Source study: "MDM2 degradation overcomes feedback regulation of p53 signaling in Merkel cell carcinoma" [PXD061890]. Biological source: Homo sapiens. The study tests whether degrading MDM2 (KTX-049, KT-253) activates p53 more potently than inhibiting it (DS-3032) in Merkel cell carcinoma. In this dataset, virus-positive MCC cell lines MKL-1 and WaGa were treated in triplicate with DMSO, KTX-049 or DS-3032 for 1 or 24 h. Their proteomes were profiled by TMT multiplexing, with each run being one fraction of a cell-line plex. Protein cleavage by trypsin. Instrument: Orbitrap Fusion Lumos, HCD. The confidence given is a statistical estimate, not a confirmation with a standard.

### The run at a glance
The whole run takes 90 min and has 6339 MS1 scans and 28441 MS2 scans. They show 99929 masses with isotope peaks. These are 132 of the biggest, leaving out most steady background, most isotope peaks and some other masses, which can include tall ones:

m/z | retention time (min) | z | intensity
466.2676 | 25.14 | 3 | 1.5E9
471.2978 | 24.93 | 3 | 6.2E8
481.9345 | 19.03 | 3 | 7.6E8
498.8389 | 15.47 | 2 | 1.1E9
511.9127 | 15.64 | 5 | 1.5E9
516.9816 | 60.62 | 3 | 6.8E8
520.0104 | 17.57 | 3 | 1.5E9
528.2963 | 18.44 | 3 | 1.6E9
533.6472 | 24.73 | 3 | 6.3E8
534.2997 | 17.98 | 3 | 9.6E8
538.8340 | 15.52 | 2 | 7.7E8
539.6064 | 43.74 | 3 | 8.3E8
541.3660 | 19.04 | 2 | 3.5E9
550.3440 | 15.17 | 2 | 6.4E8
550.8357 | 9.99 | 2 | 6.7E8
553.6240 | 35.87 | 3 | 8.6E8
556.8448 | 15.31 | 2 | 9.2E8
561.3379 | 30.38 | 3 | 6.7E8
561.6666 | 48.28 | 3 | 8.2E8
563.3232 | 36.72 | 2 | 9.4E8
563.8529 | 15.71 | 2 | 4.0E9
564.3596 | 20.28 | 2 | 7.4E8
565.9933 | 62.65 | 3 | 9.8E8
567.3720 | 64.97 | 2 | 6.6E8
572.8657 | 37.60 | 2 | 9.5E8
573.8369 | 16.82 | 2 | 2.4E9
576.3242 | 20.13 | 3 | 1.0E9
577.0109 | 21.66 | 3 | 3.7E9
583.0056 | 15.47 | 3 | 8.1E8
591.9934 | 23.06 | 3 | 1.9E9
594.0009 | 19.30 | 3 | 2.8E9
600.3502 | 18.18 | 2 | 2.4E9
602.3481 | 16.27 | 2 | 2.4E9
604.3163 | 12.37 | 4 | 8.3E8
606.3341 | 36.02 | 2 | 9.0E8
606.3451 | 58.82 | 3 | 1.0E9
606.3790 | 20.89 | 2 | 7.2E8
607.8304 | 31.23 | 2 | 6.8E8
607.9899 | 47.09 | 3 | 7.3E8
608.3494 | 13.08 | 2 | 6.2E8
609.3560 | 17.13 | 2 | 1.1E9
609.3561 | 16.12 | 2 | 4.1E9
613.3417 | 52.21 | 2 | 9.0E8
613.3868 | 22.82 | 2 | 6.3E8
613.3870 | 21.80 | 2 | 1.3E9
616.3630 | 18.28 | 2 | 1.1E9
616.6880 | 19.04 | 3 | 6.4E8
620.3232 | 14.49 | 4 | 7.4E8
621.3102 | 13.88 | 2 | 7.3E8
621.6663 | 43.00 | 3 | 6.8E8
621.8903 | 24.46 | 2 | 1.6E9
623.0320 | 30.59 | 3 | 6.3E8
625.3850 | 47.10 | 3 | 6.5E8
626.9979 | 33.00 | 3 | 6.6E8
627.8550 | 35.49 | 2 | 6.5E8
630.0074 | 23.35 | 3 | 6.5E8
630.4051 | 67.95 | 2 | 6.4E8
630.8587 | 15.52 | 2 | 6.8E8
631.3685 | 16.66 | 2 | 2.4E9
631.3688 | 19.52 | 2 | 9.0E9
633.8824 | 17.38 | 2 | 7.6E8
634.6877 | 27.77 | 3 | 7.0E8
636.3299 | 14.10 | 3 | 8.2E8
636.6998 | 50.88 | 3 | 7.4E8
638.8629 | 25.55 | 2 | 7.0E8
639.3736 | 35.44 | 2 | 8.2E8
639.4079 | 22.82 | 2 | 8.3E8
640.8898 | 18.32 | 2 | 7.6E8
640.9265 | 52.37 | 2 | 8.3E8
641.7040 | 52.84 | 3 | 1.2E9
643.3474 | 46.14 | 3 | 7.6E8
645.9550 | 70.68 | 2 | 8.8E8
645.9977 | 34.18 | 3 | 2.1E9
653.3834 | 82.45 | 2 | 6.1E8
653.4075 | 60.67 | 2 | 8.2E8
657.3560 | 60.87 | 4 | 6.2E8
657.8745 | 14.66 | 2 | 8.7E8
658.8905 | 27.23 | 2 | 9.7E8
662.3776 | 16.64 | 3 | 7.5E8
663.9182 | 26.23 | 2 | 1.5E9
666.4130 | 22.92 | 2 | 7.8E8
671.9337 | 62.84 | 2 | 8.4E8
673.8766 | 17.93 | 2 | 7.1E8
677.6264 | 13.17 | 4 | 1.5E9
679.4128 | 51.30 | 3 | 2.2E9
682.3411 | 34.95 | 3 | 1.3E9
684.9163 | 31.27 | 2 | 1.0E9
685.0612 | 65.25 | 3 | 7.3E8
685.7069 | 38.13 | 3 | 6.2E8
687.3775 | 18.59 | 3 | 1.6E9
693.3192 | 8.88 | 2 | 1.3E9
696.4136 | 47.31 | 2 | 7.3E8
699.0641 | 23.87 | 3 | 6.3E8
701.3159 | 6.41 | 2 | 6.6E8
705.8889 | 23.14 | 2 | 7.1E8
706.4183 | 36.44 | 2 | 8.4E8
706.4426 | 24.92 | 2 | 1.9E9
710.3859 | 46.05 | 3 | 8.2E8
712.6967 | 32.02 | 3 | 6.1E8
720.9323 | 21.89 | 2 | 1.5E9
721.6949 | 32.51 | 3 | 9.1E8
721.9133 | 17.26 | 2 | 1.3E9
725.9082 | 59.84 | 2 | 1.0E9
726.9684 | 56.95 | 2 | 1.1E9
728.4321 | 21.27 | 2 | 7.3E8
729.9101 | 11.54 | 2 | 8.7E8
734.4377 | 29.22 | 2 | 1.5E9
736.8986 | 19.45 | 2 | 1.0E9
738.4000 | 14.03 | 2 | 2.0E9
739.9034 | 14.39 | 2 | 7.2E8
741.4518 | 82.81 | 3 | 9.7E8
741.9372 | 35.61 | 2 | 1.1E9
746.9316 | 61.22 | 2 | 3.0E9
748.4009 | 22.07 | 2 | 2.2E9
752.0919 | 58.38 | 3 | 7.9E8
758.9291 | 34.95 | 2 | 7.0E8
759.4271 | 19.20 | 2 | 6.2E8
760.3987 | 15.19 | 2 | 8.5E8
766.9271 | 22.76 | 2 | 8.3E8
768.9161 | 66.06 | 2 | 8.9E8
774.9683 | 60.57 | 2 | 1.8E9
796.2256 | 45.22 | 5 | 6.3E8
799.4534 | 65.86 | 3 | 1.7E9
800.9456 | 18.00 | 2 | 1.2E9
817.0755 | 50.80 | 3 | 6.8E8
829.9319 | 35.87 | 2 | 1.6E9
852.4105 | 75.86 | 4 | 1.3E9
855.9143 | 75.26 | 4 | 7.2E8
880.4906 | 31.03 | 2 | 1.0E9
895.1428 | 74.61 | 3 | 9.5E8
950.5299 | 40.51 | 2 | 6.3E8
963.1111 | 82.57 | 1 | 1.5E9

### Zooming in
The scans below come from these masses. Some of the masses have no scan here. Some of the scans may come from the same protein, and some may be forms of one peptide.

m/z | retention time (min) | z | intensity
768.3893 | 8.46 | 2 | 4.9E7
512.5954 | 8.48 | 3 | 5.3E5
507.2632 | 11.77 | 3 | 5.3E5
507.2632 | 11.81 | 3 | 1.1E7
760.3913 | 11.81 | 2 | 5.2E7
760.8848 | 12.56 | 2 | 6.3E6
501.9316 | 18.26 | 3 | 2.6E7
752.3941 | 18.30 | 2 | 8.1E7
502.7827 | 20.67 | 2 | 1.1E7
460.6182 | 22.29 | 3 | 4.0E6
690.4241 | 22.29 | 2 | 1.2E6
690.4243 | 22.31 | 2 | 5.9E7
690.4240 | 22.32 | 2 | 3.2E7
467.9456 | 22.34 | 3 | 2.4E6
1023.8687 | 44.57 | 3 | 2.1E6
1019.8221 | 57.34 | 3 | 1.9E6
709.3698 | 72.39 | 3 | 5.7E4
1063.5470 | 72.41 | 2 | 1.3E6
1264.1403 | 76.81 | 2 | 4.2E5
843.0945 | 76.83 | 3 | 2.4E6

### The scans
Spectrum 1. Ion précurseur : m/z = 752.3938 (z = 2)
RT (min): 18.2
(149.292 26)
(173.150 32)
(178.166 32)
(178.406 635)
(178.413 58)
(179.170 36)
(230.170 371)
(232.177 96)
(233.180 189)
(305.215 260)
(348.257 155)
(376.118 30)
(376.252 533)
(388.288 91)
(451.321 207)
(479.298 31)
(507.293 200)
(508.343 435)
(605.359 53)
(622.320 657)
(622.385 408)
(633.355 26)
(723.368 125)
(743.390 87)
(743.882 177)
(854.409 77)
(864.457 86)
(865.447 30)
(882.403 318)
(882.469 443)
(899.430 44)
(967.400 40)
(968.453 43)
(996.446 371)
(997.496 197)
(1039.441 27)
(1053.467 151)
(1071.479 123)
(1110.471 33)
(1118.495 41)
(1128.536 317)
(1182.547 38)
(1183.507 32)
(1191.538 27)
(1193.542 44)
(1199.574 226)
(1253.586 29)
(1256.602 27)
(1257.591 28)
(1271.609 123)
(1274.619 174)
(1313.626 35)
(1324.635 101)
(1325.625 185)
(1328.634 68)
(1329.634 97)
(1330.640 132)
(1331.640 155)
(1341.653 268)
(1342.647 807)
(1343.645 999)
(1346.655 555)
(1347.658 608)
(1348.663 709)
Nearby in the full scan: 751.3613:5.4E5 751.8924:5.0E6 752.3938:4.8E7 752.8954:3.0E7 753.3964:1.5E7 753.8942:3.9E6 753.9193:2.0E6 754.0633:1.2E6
Call: [TMTpro]-AMDEMNGK[TMTpro] - 0.99
Peak labels:
| m/z | ion |
|---|---|
| 305.215 | cleaved tag |
| 348.257 | a1 |
| 376.118 | int(MDE) |
| 376.252 | b1 |
| 451.321 | y1 |
| 479.298 | a2 |
| 507.293 | b2 |
| 508.343 | y2 |
| 605.359 | y3-NH3 |
| 622.320 | b3 |
| 622.385 | y3 |
| 743.390 | prec-H2O++ |
| 743.882 | prec-NH3++ |
| 854.409 | a5 |
| 864.457 | y5-H2O |
| 865.447 | y5-NH3 |
| 882.403 | b5 |
| 882.469 | y5 |
| 968.453 | a6 |
| 996.446 | b6 |
| 997.496 | y6 |
| 1053.467 | b7 |
| 1128.536 | y7 |

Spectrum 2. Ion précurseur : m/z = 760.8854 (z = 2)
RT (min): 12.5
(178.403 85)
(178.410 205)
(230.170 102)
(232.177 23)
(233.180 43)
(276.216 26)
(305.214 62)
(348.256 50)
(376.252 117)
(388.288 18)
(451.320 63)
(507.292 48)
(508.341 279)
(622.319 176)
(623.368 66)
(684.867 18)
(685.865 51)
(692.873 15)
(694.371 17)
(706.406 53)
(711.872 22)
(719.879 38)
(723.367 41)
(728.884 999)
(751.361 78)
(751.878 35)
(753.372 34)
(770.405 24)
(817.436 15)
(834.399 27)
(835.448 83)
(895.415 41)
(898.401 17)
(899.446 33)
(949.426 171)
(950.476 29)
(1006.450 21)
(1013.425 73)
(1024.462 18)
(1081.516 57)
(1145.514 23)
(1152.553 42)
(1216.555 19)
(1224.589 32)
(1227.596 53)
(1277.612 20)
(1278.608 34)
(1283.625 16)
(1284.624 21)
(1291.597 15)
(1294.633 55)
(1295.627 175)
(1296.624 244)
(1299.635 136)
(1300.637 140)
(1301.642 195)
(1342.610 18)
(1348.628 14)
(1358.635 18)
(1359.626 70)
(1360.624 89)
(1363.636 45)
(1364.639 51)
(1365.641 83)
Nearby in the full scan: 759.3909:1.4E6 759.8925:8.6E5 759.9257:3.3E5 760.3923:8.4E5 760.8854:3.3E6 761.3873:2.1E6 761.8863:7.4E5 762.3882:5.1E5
Against scan 1, the neutral mass is about 16.98 Da heavier. Shared peaks include scan 1's b1, b2, b3, y1 and y2. Moved by the same mass: scan 1's b6 to 1013.425, y5 to 899.446, y7 to 1145.514.
Call: [TMTpro]-AMDEM[Oxidation]N[Deamidated]GK[TMTpro] - 0.99
Peak labels:
| m/z | ion |
|---|---|
| 305.214 | cleaved tag |
| 348.256 | a1 |
| 376.252 | b1 |
| 451.320 | y1 |
| 507.292 | b2 |
| 508.341 | y2 |
| 622.319 | b3 |
| 623.368 | y3 |
| 706.406 | y4-CH4SO |
| 723.367 | a4 |
| 728.884 | prec-CH4SO++ |
| 751.361 | b4 |
| 751.878 | prec-H2O++ |
| 753.372 | y4-NH3 |
| 770.405 | y4 |
| 834.399 | b5-CH4SO |
| 835.448 | y5-CH4SO |
| 898.401 | b5 |
| 899.446 | y5 |
| 949.426 | b6-CH4SO |
| 950.476 | y6-CH4SO |
| 1006.450 | b7-CH4SO |
| 1013.425 | b6 |
| 1081.516 | y7-CH4SO |
| 1145.514 | y7 |

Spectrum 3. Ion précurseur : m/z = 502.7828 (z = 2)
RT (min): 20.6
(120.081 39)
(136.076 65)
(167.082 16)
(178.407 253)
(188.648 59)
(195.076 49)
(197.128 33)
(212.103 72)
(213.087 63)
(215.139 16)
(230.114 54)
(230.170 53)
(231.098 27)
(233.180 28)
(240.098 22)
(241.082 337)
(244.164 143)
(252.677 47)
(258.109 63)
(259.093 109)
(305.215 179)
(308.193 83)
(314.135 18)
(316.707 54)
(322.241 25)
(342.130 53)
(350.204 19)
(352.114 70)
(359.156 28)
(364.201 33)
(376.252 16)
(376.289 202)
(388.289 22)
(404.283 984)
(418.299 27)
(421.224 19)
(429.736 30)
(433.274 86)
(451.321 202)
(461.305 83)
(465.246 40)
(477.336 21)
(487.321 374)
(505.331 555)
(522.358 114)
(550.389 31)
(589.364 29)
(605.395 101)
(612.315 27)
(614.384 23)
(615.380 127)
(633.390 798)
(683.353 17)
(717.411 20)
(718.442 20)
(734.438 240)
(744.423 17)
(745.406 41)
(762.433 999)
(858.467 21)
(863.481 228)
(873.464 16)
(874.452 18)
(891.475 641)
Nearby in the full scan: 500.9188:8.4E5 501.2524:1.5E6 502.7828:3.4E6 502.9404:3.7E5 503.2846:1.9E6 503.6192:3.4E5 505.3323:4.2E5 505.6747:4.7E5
Call: no confident match

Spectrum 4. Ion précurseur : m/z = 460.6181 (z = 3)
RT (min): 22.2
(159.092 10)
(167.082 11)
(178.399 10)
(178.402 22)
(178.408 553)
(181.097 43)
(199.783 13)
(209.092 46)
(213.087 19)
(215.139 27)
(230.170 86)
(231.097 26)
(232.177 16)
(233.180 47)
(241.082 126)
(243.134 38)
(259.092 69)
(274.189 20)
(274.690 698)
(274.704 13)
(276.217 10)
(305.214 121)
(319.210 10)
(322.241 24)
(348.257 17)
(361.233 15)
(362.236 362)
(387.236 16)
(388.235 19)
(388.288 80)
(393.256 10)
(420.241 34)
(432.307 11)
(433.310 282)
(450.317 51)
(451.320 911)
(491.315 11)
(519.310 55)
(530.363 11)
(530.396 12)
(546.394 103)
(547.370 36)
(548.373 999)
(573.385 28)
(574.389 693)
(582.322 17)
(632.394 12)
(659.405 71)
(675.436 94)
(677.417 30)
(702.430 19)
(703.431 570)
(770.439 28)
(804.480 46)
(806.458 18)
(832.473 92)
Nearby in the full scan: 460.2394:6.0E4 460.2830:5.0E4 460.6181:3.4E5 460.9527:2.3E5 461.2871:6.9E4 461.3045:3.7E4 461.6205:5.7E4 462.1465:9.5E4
Call: [TMTpro]-GVIEEPK[TMTpro] - 0.90
Peak labels:
| m/z | ion |
|---|---|
| 215.139 | int(IE-CO) |
| 231.097 | int(EE-CO) |
| 241.082 | int(EE-H2O) |
| 243.134 | int(IE) |
| 259.092 | int(EE) |
| 274.690 | y2++ |
| 305.214 | cleaved tag |
| 362.236 | b1 |
| 433.310 | a2 |
| 451.320 | y1 |
| 530.363 | y2-H2O |
| 546.394 | a3 |
| 548.373 | y2 |
| 574.389 | b3 |
| 659.405 | y3-H2O |
| 675.436 | a4 |
| 677.417 | y3 |
| 703.431 | b4 |
| 804.480 | a5 |
| 806.458 | y4 |
| 832.473 | b5 |

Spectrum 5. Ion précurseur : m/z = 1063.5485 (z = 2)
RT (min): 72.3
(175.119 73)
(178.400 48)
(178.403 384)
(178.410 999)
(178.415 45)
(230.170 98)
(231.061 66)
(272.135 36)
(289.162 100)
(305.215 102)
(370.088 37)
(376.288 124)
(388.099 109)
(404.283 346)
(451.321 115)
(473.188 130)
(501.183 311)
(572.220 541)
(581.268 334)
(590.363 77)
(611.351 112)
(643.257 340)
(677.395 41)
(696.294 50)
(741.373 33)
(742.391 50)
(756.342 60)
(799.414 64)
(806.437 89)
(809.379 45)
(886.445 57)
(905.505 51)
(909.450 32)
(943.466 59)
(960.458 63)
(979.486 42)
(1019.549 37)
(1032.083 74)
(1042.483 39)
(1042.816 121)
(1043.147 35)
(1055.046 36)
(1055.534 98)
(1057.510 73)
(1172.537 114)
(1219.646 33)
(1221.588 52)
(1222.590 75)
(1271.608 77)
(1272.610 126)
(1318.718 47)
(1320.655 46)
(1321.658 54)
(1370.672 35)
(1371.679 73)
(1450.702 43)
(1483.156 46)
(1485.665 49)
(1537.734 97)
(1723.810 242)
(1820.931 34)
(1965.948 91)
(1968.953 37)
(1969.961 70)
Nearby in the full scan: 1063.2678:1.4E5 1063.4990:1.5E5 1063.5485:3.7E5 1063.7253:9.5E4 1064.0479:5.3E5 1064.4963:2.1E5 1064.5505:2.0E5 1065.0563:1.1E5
Call: [TMTpro]-VWSEVNQAVLDYENR - 0.99
Peak labels:
| m/z | ion |
|---|---|
| 175.119 | y1 |
| 272.135 | y2-NH3 |
| 289.162 | y2 |
| 305.215 | cleaved tag |
| 376.288 | a1 |
| 404.283 | b1 |
| 581.268 | y4 |
| 590.363 | b2 |
| 677.395 | b3 |
| 696.294 | y5 |
| 806.437 | b4 |
| 809.379 | y6 |
| 905.505 | b5 |
| 979.486 | y8 |
| 1019.549 | b6 |
| 1221.588 | y10 |
| 1222.590 | y10 iso1 |
| 1320.655 | y11 |
| 1321.658 | y11 iso1 |

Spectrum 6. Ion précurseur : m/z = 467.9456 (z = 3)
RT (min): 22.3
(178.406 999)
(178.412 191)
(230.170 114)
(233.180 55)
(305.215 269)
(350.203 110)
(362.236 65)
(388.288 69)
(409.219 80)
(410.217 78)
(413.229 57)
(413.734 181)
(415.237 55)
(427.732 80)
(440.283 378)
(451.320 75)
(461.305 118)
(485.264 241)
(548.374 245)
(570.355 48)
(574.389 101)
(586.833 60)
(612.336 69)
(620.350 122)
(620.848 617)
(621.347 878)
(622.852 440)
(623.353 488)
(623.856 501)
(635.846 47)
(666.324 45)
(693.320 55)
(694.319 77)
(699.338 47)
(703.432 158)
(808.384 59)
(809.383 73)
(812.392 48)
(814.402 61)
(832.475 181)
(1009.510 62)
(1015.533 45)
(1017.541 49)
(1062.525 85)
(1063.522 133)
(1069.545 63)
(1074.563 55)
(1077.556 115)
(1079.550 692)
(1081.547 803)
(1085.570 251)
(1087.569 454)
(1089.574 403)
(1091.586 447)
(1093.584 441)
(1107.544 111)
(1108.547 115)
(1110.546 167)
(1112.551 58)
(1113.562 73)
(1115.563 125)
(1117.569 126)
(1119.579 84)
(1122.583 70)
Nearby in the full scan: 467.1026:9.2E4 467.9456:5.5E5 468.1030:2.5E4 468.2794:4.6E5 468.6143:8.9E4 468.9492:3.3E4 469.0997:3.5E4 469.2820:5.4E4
Call: [TMTpro]-GVIEEPK[TMTpro] plus a sodium ion in place of a proton (+21.982 Da), site not determined - 0.40
Peak labels:
| m/z | ion |
|---|---|
| 305.215 | cleaved tag |
| 350.203 | y3++ |
| 362.236 | b1 |
| 451.320 | y1 |
| 461.305 | b2 |
| 548.374 | y2 |
| 574.389 | b3 |
| 703.432 | b4 |

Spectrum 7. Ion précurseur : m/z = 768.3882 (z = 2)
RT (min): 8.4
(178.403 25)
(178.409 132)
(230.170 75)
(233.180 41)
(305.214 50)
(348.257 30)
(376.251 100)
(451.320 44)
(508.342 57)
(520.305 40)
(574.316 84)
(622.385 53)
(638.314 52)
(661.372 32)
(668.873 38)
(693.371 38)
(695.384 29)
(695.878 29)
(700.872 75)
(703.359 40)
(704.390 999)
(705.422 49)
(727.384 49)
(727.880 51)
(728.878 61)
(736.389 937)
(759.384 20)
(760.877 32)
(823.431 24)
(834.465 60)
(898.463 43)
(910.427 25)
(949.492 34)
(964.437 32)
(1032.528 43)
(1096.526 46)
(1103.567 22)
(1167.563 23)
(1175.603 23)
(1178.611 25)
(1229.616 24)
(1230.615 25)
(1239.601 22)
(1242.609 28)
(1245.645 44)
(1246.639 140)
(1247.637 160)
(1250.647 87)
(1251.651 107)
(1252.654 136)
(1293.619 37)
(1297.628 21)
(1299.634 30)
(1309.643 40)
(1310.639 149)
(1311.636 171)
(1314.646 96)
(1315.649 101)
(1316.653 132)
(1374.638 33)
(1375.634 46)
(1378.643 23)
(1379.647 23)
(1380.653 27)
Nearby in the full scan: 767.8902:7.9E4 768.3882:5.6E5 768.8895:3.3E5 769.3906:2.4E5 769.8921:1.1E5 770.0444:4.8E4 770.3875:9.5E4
Compared with scan 2, the neutral mass is about 15.01 Da heavier. The peaks in common include that scan's b1, y1 and y2.
Call: [TMTpro]-AM[Oxidation]DEM[Oxidation]NGK[TMTpro] - 0.90
Peak labels:
| m/z | ion |
|---|---|
| 305.214 | cleaved tag |
| 348.257 | a1 |
| 376.251 | b1 |
| 451.320 | y1 |
| 508.342 | y2 |
| 574.316 | b3-CH4SO |
| 622.385 | y3 |
| 638.314 | b3 |
| 703.359 | b4-CH4SO |
| 705.422 | y4-CH4SO |
| 736.389 | prec-CH4SO++ |
| 759.384 | prec-H2O++ |
| 834.465 | y5-CH4SO |
| 898.463 | y5 |
| 949.492 | y6-CH4SO |
| 964.437 | b6-CH4SO |
| 1096.526 | y7-CH4SO |

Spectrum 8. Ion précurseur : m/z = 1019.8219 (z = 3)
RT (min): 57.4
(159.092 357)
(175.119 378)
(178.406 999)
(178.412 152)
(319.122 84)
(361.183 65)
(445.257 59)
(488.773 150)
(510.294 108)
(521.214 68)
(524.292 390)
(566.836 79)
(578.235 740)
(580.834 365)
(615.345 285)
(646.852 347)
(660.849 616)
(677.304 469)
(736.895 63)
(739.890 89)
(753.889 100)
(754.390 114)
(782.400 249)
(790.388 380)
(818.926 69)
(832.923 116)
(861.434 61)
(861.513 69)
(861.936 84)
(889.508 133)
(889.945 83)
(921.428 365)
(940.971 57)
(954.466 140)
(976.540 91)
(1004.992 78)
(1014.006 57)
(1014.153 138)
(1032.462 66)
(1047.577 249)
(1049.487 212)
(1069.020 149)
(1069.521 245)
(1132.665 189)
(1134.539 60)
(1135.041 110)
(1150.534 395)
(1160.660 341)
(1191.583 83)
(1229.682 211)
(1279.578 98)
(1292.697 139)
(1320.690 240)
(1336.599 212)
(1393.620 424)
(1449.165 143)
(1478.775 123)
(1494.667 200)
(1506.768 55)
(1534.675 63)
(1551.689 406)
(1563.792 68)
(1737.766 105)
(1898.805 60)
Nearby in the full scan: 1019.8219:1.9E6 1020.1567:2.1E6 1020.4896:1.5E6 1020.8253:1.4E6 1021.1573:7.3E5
Call: [TMTpro]-REEAVSALC[Carbamidomethyl]WGTGGETQMLVGC[Carbamidomethyl]ADR - 0.99
Peak labels:
| m/z | ion |
|---|---|
| 159.092 | immonium W |
| 175.119 | y1 |
| 361.183 | y3 |
| 445.257 | b5++ |
| 488.773 | b6++ |
| 521.214 | y4 |
| 524.292 | b7++ |
| 578.235 | y5 |
| 580.834 | b8++ |
| 660.849 | b9++ |
| 677.304 | y6 |
| 753.889 | b10++ |
| 754.390 | b10++ iso1 |
| 782.400 | b11++ |
| 790.388 | y7 |
| 832.923 | b12++ |
| 861.434 | b13++ |
| 861.513 | a5 |
| 861.936 | b13++ iso1 |
| 889.508 | b5 |
| 889.945 | b14++ |
| 921.428 | y8 |
| 954.466 | b15++ |
| 976.540 | b6 |
| 1004.992 | b16++ |
| 1014.153 | prec-NH3+++ |
| 1032.462 | y9-NH3 |
| 1047.577 | b7 |
| 1049.487 | y9 |
| 1069.020 | b17++ |
| 1069.521 | b17++ iso1 |
| 1132.665 | a8 |
| 1134.539 | b18++ |
| 1135.041 | b18++ iso1 |
| 1150.534 | y10 |
| 1160.660 | b8 |
| 1279.578 | y11 |
| 1292.697 | a9 |
| 1320.690 | b9 |
| 1336.599 | y12 |
| 1393.620 | y13 |
| 1478.775 | a10 |
| 1494.667 | y14 |
| 1506.768 | b10 |
| 1534.675 | y15-NH3 |
| 1551.689 | y15 |
| 1563.792 | b11 |
| 1737.766 | y16 |

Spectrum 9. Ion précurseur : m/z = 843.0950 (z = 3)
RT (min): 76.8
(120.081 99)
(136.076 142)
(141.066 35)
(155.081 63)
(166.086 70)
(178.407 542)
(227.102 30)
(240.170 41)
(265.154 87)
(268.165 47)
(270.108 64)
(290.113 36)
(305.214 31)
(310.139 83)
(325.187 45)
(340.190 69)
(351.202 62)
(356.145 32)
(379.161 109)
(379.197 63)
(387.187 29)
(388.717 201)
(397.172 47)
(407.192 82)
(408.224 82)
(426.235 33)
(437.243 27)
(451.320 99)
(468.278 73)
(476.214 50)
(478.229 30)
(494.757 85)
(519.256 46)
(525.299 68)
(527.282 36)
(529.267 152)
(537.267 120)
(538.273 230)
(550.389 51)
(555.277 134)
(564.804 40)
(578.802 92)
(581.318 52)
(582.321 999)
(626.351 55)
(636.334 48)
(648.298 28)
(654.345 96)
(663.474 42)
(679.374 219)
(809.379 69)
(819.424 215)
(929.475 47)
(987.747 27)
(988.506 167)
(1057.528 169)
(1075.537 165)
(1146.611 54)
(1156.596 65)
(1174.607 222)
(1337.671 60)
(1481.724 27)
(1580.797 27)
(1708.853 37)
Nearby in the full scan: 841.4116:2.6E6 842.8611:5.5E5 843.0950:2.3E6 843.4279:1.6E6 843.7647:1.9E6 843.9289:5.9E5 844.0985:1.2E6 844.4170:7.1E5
Call: [TMTpro]-YGGPPPDSVYSGVQPGIGTEVF - 0.99
Peak labels:
| m/z | ion |
|---|---|
| 120.081 | immonium F |
| 136.076 | immonium Y |
| 155.081 | int(GP) |
| 166.086 | y1 |
| 265.154 | y2 |
| 268.165 | int(PGI) |
| 305.214 | cleaved tag |
| 310.139 | int(PPD) |
| 325.187 | int(VQP) |
| 387.187 | int(GTEV) |
| 397.172 | int(PPDS) |
| 407.192 | int(PPPD) |
| 426.235 | int(PGIGT) |
| 468.278 | b1 |
| 525.299 | b2 |
| 555.277 | int(PGIGTE) |
| 582.321 | b3 |
| 679.374 | b4 |
| 819.424 | y8 |
| 929.475 | y9-H2O |
| 988.506 | b7 |
| 1057.528 | b8-H2O |
| 1075.537 | b8 |
| 1146.611 | a9 |
| 1156.596 | b9-H2O |
| 1174.607 | b9 |
| 1337.671 | b10 |
| 1481.724 | b12 |
| 1580.797 | b13 |
| 1708.853 | b14 |

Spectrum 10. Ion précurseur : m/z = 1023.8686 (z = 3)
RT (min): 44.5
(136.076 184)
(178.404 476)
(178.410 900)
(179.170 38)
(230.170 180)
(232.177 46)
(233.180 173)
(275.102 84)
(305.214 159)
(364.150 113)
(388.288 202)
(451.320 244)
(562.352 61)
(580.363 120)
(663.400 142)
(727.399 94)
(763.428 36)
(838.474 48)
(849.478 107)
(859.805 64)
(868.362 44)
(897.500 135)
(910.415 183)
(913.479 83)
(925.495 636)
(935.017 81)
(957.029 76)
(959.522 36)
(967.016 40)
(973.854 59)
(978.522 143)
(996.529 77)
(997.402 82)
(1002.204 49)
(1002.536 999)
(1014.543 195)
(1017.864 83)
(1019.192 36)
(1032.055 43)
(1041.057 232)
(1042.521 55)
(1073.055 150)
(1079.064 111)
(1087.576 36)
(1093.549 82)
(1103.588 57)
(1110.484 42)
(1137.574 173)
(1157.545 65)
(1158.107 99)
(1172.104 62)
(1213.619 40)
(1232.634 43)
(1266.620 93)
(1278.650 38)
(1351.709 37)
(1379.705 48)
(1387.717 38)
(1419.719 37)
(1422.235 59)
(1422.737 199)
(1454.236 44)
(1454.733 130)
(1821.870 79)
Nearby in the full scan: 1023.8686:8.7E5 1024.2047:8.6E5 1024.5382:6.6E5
Call: [Acetyl]-SYAEK[TMTpro]PDEITK[TMTpro]DEWM[Oxidation]EK[TMTpro] - 0.99
Peak labels:
| m/z | ion |
|---|---|
| 136.076 | immonium Y |
| 275.102 | b2-H2O |
| 305.214 | cleaved tag |
| 364.150 | b3 |
| 451.320 | y1 |
| 562.352 | y2-H2O |
| 580.363 | y2 |
| 663.400 | y3-CH4SO |
| 727.399 | y3 |
| 849.478 | y4-CH4SO |
| 897.500 | a5 |
| 913.479 | y4 |
| 925.495 | b5 |
| 935.017 | y10-CH4SO++ |
| 957.029 | b11++ |
| 967.016 | y10++ |
| 978.522 | y5-CH4SO |
| 1002.536 | prec-CH4SO+++ |
| 1014.543 | b12++ |
| 1017.864 | prec-H2O+++ |
| 1041.057 | y12-CH4SO++ |
| 1042.521 | y5 |
| 1073.055 | y12++ |
| 1079.064 | b13++ |
| 1093.549 | y6-CH4SO |
| 1137.574 | b7 |
| 1157.545 | y6 |
| 1172.104 | b14++ |
| 1266.620 | b8 |
| 1351.709 | a9 |
| 1379.705 | b9 |

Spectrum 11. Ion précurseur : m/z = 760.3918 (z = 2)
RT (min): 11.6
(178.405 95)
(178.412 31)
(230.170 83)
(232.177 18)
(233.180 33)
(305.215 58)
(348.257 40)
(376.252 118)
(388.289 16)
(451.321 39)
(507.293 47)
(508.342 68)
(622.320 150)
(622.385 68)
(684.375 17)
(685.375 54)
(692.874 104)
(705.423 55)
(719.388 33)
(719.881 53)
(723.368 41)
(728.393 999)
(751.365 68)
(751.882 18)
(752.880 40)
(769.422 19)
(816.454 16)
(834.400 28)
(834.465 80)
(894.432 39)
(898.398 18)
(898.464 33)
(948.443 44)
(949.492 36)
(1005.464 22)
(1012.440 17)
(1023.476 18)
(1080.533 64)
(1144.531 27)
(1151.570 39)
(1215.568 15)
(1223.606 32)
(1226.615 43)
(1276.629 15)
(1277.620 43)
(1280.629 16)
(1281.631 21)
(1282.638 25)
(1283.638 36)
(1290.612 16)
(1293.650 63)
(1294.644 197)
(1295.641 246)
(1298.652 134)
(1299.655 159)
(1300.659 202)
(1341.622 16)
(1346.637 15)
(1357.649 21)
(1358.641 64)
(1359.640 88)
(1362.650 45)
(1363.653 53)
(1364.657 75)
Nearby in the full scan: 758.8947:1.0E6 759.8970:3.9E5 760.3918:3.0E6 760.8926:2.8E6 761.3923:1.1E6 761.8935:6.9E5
Relative to scan 7, the neutral mass is about 15.99 Da lighter. Recurring here: that scan's b1, y1, y2, y3 and y5. Moved by the same mass: that scan's b3 to 622.320.
Call: [TMTpro]-AMDEM[Oxidation]NGK[TMTpro] - 0.99
Peak labels:
| m/z | ion |
|---|---|
| 305.215 | cleaved tag |
| 348.257 | a1 |
| 376.252 | b1 |
| 451.321 | y1 |
| 507.293 | b2 |
| 508.342 | y2 |
| 622.320 | b3 |
| 622.385 | y3 |
| 705.423 | y4-CH4SO |
| 723.368 | a4 |
| 728.393 | prec-CH4SO++ |
| 751.365 | b4 |
| 751.882 | prec-NH3++ |
| 769.422 | y4 |
| 834.400 | b5-CH4SO |
| 834.465 | y5-CH4SO |
| 898.398 | b5 |
| 898.464 | y5 |
| 948.443 | b6-CH4SO |
| 949.492 | y6-CH4SO |
| 1005.464 | b7-CH4SO |
| 1012.440 | b6 |
| 1080.533 | y7-CH4SO |
| 1144.531 | y7 |

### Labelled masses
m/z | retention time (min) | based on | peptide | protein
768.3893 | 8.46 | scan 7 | [TMTpro]-AM[Oxidation]DEM[Oxidation]NGK[TMTpro] | HNRNPR
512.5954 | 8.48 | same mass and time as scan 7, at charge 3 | [TMTpro]-AM[Oxidation]DEM[Oxidation]NGK[TMTpro] | HNRNPR
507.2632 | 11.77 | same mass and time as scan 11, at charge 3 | [TMTpro]-AMDEM[Oxidation]NGK[TMTpro] | HNRNPR
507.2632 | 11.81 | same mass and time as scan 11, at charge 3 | [TMTpro]-AMDEM[Oxidation]NGK[TMTpro] | HNRNPR
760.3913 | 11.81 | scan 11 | [TMTpro]-AMDEM[Oxidation]NGK[TMTpro] | HNRNPR
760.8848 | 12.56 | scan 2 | [TMTpro]-AMDEM[Oxidation]N[Deamidated]GK[TMTpro] | HNRNPR
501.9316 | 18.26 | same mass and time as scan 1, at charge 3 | [TMTpro]-AMDEMNGK[TMTpro] | HNRNPR
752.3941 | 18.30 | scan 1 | [TMTpro]-AMDEMNGK[TMTpro] | HNRNPR
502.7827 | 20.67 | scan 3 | unknown | -
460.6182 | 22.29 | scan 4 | [TMTpro]-GVIEEPK[TMTpro] | GID8
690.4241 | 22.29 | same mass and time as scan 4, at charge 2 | [TMTpro]-GVIEEPK[TMTpro] | GID8
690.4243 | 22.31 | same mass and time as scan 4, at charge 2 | [TMTpro]-GVIEEPK[TMTpro] | GID8
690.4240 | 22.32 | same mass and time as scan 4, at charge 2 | [TMTpro]-GVIEEPK[TMTpro] | GID8
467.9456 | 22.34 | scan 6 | [TMTpro]-GVIEEPK[TMTpro] with a sodium ion in place of a proton (+21.982 Da); the site is not settled (only a guess) | GID8, if the peptide is right
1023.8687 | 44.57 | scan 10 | [Acetyl]-SYAEK[TMTpro]PDEITK[TMTpro]DEWM[Oxidation]EK[TMTpro] | GID8
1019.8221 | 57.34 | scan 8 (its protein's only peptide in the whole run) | [TMTpro]-REEAVSALC[Carbamidomethyl]WGTGGETQMLVGC[Carbamidomethyl]ADR | WDR74 (rests on one peptide)
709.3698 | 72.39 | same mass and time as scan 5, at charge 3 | [TMTpro]-VWSEVNQAVLDYENR | GID8
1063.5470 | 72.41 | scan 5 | [TMTpro]-VWSEVNQAVLDYENR | GID8
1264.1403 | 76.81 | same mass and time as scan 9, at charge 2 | [TMTpro]-YGGPPPDSVYSGVQPGIGTEVF | HNRNPR
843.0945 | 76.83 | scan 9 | [TMTpro]-YGGPPPDSVYSGVQPGIGTEVF | HNRNPR

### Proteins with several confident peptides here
- Scans 1, 2, 7, 9 and 11: 2 peptides of Heterogeneous nuclear ribonucleoprotein R (HNRNPR, O43390). These scans cover residues 147-168 and 390-397 of its 633 residues.
- Scans 4, 5 and 10: 3 peptides of Glucose-induced degradation protein 8 homolog (GID8, Q9NWU2). These scans cover residues 2-18, 172-186 and 222-228 of its 228 residues. Scan 6 may belong here too.